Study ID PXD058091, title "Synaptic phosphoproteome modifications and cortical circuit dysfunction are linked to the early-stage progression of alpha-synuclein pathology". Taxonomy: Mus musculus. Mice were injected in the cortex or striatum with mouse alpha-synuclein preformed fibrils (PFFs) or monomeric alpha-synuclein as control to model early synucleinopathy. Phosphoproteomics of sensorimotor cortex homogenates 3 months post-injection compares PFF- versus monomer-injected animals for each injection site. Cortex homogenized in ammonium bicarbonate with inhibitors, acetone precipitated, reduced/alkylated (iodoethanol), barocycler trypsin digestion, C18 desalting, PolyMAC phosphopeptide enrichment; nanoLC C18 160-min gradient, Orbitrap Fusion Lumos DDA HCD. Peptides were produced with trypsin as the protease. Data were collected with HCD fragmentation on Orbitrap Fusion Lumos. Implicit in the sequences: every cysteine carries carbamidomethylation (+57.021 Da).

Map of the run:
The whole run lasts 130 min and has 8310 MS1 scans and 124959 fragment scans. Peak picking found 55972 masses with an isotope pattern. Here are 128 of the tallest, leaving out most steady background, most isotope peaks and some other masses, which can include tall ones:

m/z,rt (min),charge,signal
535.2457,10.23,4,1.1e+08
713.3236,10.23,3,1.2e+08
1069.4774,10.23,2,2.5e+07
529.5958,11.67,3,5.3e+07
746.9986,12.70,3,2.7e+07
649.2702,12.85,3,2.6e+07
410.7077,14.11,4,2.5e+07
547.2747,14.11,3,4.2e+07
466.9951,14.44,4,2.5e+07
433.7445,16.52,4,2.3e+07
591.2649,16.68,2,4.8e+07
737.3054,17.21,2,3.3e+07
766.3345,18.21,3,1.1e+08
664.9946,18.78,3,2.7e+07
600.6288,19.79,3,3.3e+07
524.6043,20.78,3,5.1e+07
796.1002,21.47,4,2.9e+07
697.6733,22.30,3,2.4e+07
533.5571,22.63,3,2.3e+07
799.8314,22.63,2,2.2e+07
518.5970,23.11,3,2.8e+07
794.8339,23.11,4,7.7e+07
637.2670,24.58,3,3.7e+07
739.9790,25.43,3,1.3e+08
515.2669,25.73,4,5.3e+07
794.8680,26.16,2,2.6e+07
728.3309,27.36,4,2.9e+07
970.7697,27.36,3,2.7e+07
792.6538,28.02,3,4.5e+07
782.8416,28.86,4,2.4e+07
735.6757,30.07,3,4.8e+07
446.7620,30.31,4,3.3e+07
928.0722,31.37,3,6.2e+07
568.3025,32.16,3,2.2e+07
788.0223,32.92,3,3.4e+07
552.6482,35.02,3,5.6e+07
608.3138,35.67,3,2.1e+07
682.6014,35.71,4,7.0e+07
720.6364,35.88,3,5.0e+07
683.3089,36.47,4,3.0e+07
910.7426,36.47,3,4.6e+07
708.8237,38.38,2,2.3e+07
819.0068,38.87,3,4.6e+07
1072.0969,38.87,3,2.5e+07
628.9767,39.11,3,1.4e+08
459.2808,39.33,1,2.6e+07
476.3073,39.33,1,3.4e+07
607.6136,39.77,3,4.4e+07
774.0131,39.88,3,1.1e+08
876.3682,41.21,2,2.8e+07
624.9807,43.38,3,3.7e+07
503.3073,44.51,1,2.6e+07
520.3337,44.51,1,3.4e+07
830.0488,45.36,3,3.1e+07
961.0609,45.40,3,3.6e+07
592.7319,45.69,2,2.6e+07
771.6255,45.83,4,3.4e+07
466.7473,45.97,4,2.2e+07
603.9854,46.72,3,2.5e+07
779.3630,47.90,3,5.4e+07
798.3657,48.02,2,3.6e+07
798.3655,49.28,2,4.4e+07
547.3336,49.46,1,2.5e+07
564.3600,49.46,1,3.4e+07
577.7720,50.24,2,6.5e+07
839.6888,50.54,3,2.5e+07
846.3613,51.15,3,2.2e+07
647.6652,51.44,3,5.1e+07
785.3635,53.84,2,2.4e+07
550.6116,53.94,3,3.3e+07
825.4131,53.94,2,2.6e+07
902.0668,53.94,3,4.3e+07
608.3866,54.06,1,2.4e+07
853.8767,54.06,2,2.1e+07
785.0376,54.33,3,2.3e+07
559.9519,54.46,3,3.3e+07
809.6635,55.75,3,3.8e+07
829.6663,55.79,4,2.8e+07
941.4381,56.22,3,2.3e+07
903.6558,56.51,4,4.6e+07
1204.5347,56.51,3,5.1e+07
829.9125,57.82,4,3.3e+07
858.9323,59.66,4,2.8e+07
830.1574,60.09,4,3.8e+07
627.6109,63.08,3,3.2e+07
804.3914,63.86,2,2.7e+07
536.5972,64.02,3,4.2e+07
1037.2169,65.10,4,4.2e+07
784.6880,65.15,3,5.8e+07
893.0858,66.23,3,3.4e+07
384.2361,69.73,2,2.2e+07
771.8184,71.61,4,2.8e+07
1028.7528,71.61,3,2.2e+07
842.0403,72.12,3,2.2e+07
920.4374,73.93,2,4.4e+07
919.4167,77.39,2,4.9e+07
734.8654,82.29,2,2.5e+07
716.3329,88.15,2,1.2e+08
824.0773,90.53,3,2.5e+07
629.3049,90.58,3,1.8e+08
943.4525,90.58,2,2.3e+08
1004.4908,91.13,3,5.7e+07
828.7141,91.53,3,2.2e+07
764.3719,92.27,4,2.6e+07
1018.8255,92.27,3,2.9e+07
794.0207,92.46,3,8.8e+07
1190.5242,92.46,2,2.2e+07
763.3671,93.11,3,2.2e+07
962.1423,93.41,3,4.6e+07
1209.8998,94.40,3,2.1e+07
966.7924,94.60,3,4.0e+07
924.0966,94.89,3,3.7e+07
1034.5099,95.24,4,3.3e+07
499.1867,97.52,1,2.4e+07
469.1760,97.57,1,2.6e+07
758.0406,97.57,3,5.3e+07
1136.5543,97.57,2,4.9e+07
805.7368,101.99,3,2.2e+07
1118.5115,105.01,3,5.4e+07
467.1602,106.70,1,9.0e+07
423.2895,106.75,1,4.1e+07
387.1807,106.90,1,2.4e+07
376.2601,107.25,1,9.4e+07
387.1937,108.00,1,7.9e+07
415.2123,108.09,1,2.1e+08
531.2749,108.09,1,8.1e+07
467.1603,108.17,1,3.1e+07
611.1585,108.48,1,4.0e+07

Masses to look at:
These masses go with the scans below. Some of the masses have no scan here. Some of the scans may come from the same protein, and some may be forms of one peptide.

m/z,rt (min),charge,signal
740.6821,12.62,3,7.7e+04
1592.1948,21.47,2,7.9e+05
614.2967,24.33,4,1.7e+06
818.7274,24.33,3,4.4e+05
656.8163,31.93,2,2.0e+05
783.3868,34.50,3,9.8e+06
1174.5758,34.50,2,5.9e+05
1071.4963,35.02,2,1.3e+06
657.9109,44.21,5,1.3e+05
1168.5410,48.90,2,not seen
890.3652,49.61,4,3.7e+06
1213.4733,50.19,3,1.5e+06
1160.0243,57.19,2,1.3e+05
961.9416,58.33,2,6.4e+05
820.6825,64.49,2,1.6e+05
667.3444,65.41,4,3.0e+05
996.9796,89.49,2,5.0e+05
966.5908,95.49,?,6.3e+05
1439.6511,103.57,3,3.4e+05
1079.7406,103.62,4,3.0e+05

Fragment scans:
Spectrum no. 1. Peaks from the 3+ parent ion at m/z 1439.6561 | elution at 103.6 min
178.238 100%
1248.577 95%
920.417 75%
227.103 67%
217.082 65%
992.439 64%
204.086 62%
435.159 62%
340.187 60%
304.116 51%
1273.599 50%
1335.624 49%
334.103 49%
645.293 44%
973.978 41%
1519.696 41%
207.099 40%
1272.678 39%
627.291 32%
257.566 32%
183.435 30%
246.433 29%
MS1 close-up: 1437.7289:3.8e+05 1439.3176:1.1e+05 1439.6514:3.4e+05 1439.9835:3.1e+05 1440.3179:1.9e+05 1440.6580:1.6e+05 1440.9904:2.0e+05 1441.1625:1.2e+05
Interpreted peaks: 207.099 (y2); 645.293 (b6); 920.417 (b8); 1248.577 (b11); 1335.624 (b12); 304.116 (y3-H2O); 435.159 (y4-H2O); 627.291 (b6-H2O); 1519.696 (b14-NH3); 217.082 (internal-SE); 227.103 (internal-PE); 340.187 (internal-PEL)
Proposed peptide: SPLMSEFQSQISSNPELAAIFESIQKDSSS(ph)TNLESMDTS with an M+1 precursor, probability 10%; alternatively SPLMSEFQSQISSNPELAAIFESIQKDSS(ph)STNLESMDTS with an M+1 precursor, probability 10%; alternatively SPLMSEFQSQISSNPELAAIFESIQKDS(ph)SSTNLESMDTS with an M+1 precursor, probability 10%; alternatively SPLMSEFQSQISSNPELAAIFES(ph)IQKDSSSTNLESMDTS with an M+1 precursor, probability 10%
The fragments leave the site open.
Protein: Cullin-associated NEDD8-dissociated protein 1 (Cand1, Q6ZQ38), if the peptide is right

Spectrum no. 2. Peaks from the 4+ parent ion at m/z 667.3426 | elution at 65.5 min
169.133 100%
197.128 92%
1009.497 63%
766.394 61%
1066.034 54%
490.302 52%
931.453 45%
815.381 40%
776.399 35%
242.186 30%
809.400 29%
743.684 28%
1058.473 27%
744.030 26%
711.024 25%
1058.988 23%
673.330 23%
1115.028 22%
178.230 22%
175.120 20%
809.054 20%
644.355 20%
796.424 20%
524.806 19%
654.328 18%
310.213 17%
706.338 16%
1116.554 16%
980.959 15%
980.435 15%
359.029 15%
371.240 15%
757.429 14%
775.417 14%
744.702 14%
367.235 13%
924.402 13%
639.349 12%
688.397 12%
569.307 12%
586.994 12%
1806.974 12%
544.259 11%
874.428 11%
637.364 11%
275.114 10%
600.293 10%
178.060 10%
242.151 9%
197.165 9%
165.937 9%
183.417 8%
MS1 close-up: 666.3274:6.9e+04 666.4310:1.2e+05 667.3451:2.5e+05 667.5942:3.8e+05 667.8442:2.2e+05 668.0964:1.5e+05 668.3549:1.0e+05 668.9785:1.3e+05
Interpreted peaks: 175.120 (y1); 371.240 (y3); 644.355 (y5); 757.429 (y6); 815.381 (y13++); 980.435 (y16++); 1058.473 (y18++); 1115.028 (y19++); 743.684 (y19+++); 809.054 (y21+++); 242.186 (b2); 766.394 (y13-H3PO4++); 874.428 (y15-H3PO4++); 931.453 (y16-H3PO4++); 1009.497 (y18-H3PO4++); 1066.034 (y19-H3PO4++); 310.213 (internal-PVI); 367.235 (internal-PVIG)
Proposed peptide: LKPVIGVNTDPERS(ph)EGHLCLPVR, probability 90%
Protein: NAD kinase 2, mitochondrial (Nadk2, Q8C5H8)

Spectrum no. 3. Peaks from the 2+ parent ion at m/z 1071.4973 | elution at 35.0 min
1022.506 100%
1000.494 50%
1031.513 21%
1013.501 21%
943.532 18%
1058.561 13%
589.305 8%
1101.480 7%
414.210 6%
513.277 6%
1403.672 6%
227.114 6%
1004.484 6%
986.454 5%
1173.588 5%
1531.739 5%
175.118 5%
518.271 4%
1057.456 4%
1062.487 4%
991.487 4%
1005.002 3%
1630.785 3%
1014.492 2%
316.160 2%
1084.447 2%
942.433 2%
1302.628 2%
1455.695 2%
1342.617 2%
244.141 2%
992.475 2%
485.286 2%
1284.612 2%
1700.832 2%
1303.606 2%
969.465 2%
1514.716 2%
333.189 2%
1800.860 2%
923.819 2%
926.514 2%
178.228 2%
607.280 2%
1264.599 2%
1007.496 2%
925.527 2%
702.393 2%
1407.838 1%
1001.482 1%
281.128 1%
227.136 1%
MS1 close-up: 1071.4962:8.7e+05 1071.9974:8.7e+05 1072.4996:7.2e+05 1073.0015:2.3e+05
Interpreted peaks: 175.118 (y1); 333.189 (y3); 518.271 (y5); 589.305 (y6); 702.393 (y7); 943.532 (y9); 1058.561 (y10); 1173.588 (y11); 1302.628 (y12); 1403.672 (y13); 1531.739 (y14); 244.141 (b2); 316.160 (y3-NH3); 925.527 (y9-H2O); 926.514 (y9-NH3); 1284.612 (y12-H2O); 1514.716 (y14-NH3); 1800.860 (y17-H3PO4); 227.114 (b2-NH3); 414.210 (b4-H3PO4); 513.277 (b5-H3PO4); 986.454 (b9-H3PO4); 1101.480 (b10-H3PO4); 1342.617 (b12-H3PO4); 1455.695 (b13-H3PO4); 1022.506 (precursor-H3PO4++); 1062.487 (precursor-H2O++)
Proposed peptide: SRTS(ph)VQTEDDQLIAGQSAR, probability 50%; alternatively SRT(ph)SVQTEDDQLIAGQSAR, probability 45%
The fragments leave the site open.
Protein: Catenin alpha-2 (Ctnna2, Q61301) (or a close relative)

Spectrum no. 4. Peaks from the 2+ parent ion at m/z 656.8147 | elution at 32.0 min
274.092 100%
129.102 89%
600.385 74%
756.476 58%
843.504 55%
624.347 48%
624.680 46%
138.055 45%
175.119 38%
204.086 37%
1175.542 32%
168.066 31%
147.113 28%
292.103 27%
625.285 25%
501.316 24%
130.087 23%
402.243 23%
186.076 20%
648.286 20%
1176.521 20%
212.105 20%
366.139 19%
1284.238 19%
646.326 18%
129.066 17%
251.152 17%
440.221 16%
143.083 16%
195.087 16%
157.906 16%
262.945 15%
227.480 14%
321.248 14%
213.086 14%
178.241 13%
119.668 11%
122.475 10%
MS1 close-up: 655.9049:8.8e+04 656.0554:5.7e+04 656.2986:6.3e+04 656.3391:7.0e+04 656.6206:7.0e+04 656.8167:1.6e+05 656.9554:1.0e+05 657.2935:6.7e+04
Interpreted peaks: 175.119 (y1); 402.243 (y3); 501.316 (y4); 600.385 (y5); 756.476 (y7); 843.504 (y8); 129.066 (b2)
Proposed peptide: GAS(ph)SSSGVVVQVR, probability 40%; alternatively GASSS(ph)SGVVVQVR, probability 30%; alternatively GASS(ph)SSGVVVQVR, probability 25%
The fragments leave the site open.
Protein: Protein stum homolog (Stum, Q0VBF8)

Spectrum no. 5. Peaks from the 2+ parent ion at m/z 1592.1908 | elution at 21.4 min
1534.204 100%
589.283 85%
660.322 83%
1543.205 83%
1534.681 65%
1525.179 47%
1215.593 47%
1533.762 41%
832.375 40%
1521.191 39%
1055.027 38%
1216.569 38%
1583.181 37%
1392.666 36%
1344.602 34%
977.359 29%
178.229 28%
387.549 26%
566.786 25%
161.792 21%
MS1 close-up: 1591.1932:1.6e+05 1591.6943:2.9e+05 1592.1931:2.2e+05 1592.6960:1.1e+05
Interpreted peaks: 589.283 (y5); 660.322 (y6); 832.375 (y8); 1215.593 (y12); 1344.602 (y13)
Proposed peptide: EGDGS(ph)ATTDAAPATSPKAEEPSKAGDAPSEEK with an M+2 precursor, probability 20%; alternatively EGDGSATTDAAPATS(ph)PKAEEPSKAGDAPSEEK with an M+2 precursor, probability 15%; alternatively EGDGSAT(ph)TDAAPATSPKAEEPSKAGDAPSEEK with an M+2 precursor, probability 10%; alternatively EGDGSATT(ph)DAAPATSPKAEEPSKAGDAPSEEK with an M+2 precursor, probability 5%
The fragments leave the site open.
Protein: Neuromodulin (Gap43, P06837), if the peptide is right

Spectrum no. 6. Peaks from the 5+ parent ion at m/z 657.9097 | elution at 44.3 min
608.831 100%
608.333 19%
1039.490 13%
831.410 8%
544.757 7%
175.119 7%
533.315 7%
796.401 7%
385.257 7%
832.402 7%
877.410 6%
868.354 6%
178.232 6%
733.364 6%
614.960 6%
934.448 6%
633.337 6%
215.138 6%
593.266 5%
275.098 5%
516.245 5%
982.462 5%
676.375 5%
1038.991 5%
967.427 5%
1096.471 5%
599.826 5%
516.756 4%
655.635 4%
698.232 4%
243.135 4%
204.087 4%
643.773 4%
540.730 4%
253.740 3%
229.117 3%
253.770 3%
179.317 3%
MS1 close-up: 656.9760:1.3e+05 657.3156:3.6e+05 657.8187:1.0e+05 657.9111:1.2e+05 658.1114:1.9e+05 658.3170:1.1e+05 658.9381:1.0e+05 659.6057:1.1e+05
Interpreted peaks: 733.364 (y6); 877.410 (y8); 934.448 (y9); 516.245 (y10++); 544.757 (y11++); 982.462 (y18++); 1038.991 (y19++); 868.354 (b9); 967.427 (b10); 1096.471 (b11); 593.266 (y12-H2O++); 1039.490 (y19++ 13C)
Proposed peptide: NETHGQGSGVEILENRPYTDGPGGSGQYTHK, probability 90%
Protein: Membrane-associated phosphatidylinositol transfer protein 2 (Pitpnm2, Q6ZPQ6)

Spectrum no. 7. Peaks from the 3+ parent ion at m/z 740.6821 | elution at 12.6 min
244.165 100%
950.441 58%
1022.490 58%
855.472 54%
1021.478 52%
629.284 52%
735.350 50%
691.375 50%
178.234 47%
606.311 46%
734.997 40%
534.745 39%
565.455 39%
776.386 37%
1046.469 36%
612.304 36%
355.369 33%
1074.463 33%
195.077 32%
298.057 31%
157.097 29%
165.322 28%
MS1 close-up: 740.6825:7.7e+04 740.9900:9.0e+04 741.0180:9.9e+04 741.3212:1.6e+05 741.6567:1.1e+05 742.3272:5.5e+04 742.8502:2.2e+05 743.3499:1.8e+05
Interpreted peaks: 606.311 (y6); 735.350 (y7); 950.441 (y10); 1021.478 (y11); 1046.469 (y22++); 629.284 (b7); 734.997 (precursor-NH3+++); 1022.490 (y11 13C)
Proposed peptide: KGEGDAAPSEEKAGSAETESAAK, probability 90%
Protein: Neuromodulin (Gap43, P06837)

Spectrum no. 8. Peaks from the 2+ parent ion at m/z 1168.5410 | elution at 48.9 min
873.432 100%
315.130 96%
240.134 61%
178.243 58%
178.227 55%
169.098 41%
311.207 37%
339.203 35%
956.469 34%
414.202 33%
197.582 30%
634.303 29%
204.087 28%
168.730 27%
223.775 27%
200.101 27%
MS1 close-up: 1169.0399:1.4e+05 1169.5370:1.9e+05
Interpreted peaks: 634.303 (y6); 873.432 (y9); 200.101 (b2); 315.130 (b3); 414.202 (b4); 956.469 (y10-H3PO4); 169.098 (internal-PA); 240.134 (internal-PAA); 339.203 (internal-VPAA)
Proposed peptide: QADVPAAVTDAAATT(ph)PAAEDAATK, probability 85%
Protein: Neuromodulin (Gap43, P06837)

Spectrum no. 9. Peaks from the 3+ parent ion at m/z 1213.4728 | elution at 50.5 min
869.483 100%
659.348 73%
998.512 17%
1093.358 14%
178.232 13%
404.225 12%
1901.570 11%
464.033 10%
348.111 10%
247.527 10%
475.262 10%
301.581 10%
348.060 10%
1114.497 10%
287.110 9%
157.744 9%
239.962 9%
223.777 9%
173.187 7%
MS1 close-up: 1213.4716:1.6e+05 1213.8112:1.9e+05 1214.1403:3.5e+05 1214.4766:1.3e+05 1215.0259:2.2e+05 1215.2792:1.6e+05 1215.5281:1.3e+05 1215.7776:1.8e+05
Interpreted peaks: 404.225 (y4); 475.262 (y5); 659.348 (y7); 869.483 (y9)
Proposed peptide: S(ph)QSELDDQHDYDSVAS(ph)DEDTDQEPLPSAGATR, probability 5%; alternatively S(ph)QSELDDQHDYDS(ph)VASDEDTDQEPLPSAGATR, probability 5%; alternatively S(ph)QS(ph)ELDDQHDYDSVASDEDTDQEPLPSAGATR, probability 5%; alternatively SQS(ph)ELDDQHDYDSVAS(ph)DEDTDQEPLPSAGATR, probability 5%
The fragments leave the site open.
Protein: ARF GTPase-activating protein GIT1 (Git1, Q68FF6), if the peptide is right

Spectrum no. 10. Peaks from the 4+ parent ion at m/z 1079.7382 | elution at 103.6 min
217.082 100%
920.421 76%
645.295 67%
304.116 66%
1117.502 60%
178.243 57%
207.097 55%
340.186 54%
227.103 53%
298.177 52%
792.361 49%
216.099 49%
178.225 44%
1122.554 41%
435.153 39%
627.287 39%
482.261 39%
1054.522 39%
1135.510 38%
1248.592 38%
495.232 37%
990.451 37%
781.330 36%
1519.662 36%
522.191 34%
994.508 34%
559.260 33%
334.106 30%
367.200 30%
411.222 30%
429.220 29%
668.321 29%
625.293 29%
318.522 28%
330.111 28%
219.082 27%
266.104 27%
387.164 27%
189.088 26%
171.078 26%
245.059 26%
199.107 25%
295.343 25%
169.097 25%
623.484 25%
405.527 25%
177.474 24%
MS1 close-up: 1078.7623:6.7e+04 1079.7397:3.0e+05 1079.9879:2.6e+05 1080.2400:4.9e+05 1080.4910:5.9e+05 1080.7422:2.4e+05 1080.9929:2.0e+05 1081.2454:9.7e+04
Interpreted peaks: 207.097 (y2); 298.177 (b3); 429.220 (b4); 645.295 (b6); 792.361 (b7); 920.421 (b8); 1135.510 (b10); 1248.592 (b11); 189.088 (y2-H2O); 304.116 (y3-H2O); 435.153 (y4-H2O); 522.191 (y5-H3PO4); 627.287 (b6-H2O); 1117.502 (b10-H2O); 1519.662 (b14-NH3); 340.186 (internal-PEL); 411.222 (internal-PELA); 482.261 (internal-PELAA)
Proposed peptide: SPLMSEFQSQISSNPELAAIFESIQKDSSSTNLES(ph)MDTS, probability 20%; alternatively SPLMSEFQSQISS(ph)NPELAAIFESIQKDSSSTNLESMDTS, probability 5%; alternatively SPLMSEFQSQISSNPELAAIFES(ph)IQKDSSSTNLESMDTS, probability 5%; alternatively SPLMSEFQSQISSNPELAAIFESIQKDSSS(ph)TNLESMDTS, probability 5%
The fragments leave the site open.
Protein: Cullin-associated NEDD8-dissociated protein 1 (Cand1, Q6ZQ38), if the peptide is right

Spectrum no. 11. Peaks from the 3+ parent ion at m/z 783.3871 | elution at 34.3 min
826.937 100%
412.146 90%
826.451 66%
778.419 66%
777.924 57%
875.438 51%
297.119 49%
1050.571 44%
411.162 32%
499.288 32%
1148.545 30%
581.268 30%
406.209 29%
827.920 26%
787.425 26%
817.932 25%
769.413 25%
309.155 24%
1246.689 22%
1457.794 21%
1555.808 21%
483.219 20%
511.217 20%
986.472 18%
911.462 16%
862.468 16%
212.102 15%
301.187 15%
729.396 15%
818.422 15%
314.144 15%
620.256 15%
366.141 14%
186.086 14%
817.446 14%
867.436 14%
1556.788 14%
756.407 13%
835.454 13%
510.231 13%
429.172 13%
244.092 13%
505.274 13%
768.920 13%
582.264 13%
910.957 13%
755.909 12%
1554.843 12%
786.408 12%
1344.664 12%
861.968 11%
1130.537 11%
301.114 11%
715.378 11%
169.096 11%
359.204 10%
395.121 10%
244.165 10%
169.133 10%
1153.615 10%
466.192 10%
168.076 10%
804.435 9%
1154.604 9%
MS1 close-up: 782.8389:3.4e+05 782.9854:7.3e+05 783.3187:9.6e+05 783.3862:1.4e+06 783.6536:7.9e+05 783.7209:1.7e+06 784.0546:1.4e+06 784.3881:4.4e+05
Interpreted peaks: 244.165 (y2); 301.187 (y3); 499.288 (y5); 1148.545 (y10); 1344.664 (y12); 875.438 (y16++); 910.957 (y17++); 186.086 (b2); 314.144 (b3); 429.172 (b4); 1050.571 (y10-H3PO4); 1130.537 (y10-H2O); 1246.689 (y12-H3PO4); 1457.794 (y14-H3PO4); 729.396 (y14-H3PO4++); 1554.843 (y15-H3PO4); 777.924 (y15-H3PO4++); 826.451 (y16-H3PO4++); 861.968 (y17-H3PO4++); 168.076 (b2-H2O); 297.119 (b3-NH3); 411.162 (b4-H2O); 412.146 (b4-NH3); 510.231 (b5-H2O); 511.217 (b5-NH3); 581.268 (b6-H2O); 986.472 (b10-H2O); 169.096 (internal-AP); 212.102 (internal-PN); 244.092 (internal-QD); 301.114 (internal-GQD); 309.155 (internal-PPN); 406.209 (internal-PPPN); 505.274 (internal-PPNPV); 778.419 (y15-H3PO4++ 13C); 862.468 (y17-H3PO4++ 13C); 911.462 (y17++ 13C)
Proposed peptide: QGQDVAPPPNPVPQRTS(ph)PTGPK, probability 90%; alternatively QGQDVAPPPNPVPQRT(ph)SPTGPK, probability 10%
The fragments leave the site open.
Protein: Microtubule-associated protein RP/EB family member 3 (Mapre3, D3Z6G3)

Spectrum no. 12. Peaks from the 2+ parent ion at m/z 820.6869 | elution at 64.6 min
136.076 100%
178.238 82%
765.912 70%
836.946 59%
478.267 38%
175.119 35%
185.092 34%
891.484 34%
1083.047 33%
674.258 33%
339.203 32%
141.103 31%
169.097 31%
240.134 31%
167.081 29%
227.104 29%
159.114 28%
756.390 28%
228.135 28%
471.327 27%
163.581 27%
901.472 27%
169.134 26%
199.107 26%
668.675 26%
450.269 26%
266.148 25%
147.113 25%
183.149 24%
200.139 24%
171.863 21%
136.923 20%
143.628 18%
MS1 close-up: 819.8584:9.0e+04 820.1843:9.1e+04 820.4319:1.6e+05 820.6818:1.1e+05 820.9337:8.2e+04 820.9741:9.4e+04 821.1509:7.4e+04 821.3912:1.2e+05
Interpreted peaks: none made
Proposed peptide: unassigned

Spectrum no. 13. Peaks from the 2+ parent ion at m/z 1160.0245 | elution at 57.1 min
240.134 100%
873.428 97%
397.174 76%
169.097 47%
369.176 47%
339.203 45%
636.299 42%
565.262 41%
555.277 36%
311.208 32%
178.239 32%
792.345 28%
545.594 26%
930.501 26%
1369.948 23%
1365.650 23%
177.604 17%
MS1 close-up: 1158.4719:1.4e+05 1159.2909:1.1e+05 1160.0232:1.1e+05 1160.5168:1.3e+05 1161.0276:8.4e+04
Interpreted peaks: 873.428 (y9); 397.174 (b4); 565.262 (b6); 636.299 (b7); 369.176 (a4); 240.134 (internal-PAA); 339.203 (internal-VPAA); 555.277 (internal-PAAVTD)
Proposed peptide: (pyro)-QADVPAAVTDAAATT(ph)PAAEDAATK, probability 45%; alternatively (pyro)-QADVPAAVTDAAAT(ph)TPAAEDAATK, probability 10%
The fragments leave the site open.
Protein: Neuromodulin (Gap43, P06837), if the peptide is right

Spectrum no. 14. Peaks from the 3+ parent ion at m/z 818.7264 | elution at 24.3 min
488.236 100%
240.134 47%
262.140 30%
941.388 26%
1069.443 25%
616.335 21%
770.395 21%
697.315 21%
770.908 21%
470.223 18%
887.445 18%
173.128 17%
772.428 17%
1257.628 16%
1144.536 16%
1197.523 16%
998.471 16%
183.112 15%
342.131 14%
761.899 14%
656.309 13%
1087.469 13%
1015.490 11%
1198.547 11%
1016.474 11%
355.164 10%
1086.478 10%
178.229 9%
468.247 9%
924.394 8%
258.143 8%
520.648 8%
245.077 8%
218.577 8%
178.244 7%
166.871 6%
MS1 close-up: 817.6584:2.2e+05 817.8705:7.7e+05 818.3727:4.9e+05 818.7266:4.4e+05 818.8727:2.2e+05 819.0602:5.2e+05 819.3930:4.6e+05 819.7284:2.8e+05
Interpreted peaks: 262.140 (y2); 488.236 (y4); 616.335 (y5); 772.428 (y7); 887.445 (y8); 1015.490 (y9); 1144.536 (y10); 1257.628 (y11); 468.247 (b4); 697.315 (b6); 941.388 (b8); 1069.443 (b9); 1197.523 (b10); 470.223 (y4-H2O); 998.471 (y9-NH3); 183.112 (a2); 240.134 (internal-EK-H2O); 245.077 (internal-DE); 258.143 (internal-EK); 342.131 (internal-PED)
Proposed peptide: (pyro)-QVEKNDEDQKIEQDGVKPEDK, probability 99%
Protein: Neuromodulin (Gap43, P06837)

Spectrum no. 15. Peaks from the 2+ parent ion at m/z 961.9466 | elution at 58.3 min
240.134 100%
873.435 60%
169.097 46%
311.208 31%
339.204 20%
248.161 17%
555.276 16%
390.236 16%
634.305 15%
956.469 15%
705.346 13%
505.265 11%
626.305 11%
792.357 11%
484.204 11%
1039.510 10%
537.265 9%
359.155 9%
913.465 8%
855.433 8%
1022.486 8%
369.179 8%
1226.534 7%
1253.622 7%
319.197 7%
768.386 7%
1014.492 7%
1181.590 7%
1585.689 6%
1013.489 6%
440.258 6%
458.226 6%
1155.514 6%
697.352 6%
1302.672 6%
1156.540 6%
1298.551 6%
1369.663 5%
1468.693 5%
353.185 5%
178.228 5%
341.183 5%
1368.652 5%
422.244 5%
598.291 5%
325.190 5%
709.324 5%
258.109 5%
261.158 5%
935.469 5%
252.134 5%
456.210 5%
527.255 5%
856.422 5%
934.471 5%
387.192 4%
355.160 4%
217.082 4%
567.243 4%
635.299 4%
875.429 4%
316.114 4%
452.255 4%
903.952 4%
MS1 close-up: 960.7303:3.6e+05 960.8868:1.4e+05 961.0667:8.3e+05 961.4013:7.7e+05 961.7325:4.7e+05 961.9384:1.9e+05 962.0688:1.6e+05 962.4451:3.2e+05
Interpreted peaks: 248.161 (y2); 319.197 (y3); 390.236 (y4); 505.265 (y5); 634.305 (y6); 705.346 (y7); 873.435 (y9); 1155.514 (y11); 1226.534 (y12); 169.097 (b2); 240.134 (b3); 339.204 (b4); 440.258 (b5); 555.276 (b6); 626.305 (b7); 697.352 (b8); 768.386 (b9); 855.433 (y9-H2O); 956.469 (y10-H3PO4); 422.244 (b5-H2O); 537.265 (b6-H2O); 311.208 (a4); 217.082 (internal-TD); 258.109 (internal-DAA); 316.114 (internal-AED); 359.155 (internal-TDAA); 369.179 (internal-PAAE); 484.204 (internal-PAAED)
Proposed peptide: PAAVTDAAATT(ph)PAAEDAATK, probability 95%
Protein: Neuromodulin (Gap43, P06837)

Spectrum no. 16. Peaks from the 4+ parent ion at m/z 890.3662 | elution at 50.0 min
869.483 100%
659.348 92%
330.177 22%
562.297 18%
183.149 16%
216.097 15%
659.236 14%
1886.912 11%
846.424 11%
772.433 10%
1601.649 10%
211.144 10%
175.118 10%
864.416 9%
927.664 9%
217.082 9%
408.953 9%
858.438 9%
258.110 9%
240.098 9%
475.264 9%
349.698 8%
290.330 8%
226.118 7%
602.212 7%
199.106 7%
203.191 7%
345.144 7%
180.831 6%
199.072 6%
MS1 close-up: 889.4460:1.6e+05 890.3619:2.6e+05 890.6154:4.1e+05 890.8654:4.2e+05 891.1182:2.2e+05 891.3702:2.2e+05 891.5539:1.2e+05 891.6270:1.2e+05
Interpreted peaks: 175.118 (y1); 475.264 (y5); 562.297 (y6); 659.348 (y7); 330.177 (y7++); 772.433 (y8); 869.483 (y9); 216.097 (b2); 199.072 (b2-NH3); 1601.649 (b14-H3PO4); 183.149 (internal-PL-CO); 211.144 (internal-PL); 217.082 (internal-DT); 240.098 (internal-QE-H2O); 258.110 (internal-QE); 345.144 (internal-TDQ)
Proposed peptide: SQS(ph)ELDDQHDYDSVASDEDTDQEPLPSAGATR, probability 25%; alternatively SQSELDDQHDYDS(ph)VASDEDTDQEPLPSAGATR, probability 25%; alternatively SQSELDDQHDYDSVAS(ph)DEDTDQEPLPSAGATR, probability 20%; alternatively SQSELDDQHDYDSVASDEDT(ph)DQEPLPSAGATR, probability 10%
The fragments leave the site open.
Protein: ARF GTPase-activating protein GIT1 (Git1, Q68FF6)

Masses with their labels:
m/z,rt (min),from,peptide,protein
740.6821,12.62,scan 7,KGEGDAAPSEEKAGSAETESAAK,Gap43
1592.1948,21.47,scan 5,EGDGS(ph)ATTDAAPATSPKAEEPSKAGDAPSEEK with an M+2 precursor (only a guess),"Gap43, if the peptide is right"
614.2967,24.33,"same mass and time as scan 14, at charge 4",(pyro)-QVEKNDEDQKIEQDGVKPEDK,Gap43
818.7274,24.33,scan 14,(pyro)-QVEKNDEDQKIEQDGVKPEDK,Gap43
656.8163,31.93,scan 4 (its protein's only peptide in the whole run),GAS(ph)SSSGVVVQVR (site uncertain),Stum (rests on one peptide)
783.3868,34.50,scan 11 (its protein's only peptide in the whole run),QGQDVAPPPNPVPQRTS(ph)PTGPK (site uncertain),Mapre3 (rests on one peptide)
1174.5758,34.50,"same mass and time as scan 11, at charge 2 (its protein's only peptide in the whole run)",QGQDVAPPPNPVPQRTS(ph)PTGPK (site uncertain),Mapre3 (rests on one peptide)
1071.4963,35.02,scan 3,SRTS(ph)VQTEDDQLIAGQSAR (site uncertain),Ctnna2 (or a close relative)
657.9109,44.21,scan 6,NETHGQGSGVEILENRPYTDGPGGSGQYTHK,Pitpnm2
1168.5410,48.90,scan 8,QADVPAAVTDAAATT(ph)PAAEDAATK,Gap43
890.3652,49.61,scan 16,SQS(ph)ELDDQHDYDSVASDEDTDQEPLPSAGATR (site uncertain),Git1
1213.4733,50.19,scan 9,S(ph)QSELDDQHDYDSVAS(ph)DEDTDQEPLPSAGATR (only a guess),"Git1, if the peptide is right"
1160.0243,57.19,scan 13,(pyro)-QADVPAAVTDAAATT(ph)PAAEDAATK (only a guess),"Gap43, if the peptide is right"
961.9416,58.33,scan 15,PAAVTDAAATT(ph)PAAEDAATK,Gap43
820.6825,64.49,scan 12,unlabelled,-
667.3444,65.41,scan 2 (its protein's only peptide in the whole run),LKPVIGVNTDPERS(ph)EGHLCLPVR,Nadk2 (rests on one peptide)
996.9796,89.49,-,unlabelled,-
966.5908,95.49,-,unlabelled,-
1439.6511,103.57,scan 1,SPLMSEFQSQISSNPELAAIFESIQKDSSS(ph)TNLESMDTS with an M+1 precursor (only a guess),"Cand1, if the peptide is right"
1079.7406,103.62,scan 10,SPLMSEFQSQISSNPELAAIFESIQKDSSSTNLES(ph)MDTS (only a guess),"Cand1, if the peptide is right"

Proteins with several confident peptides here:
- Scans 7, 8, 14 and 15: 4 peptides of Neuromodulin (Gap43, P06837). These scans cover residues 10-30, 114-136 and 158-181 of its 227 residues. Scans 5 and 13 may belong here too.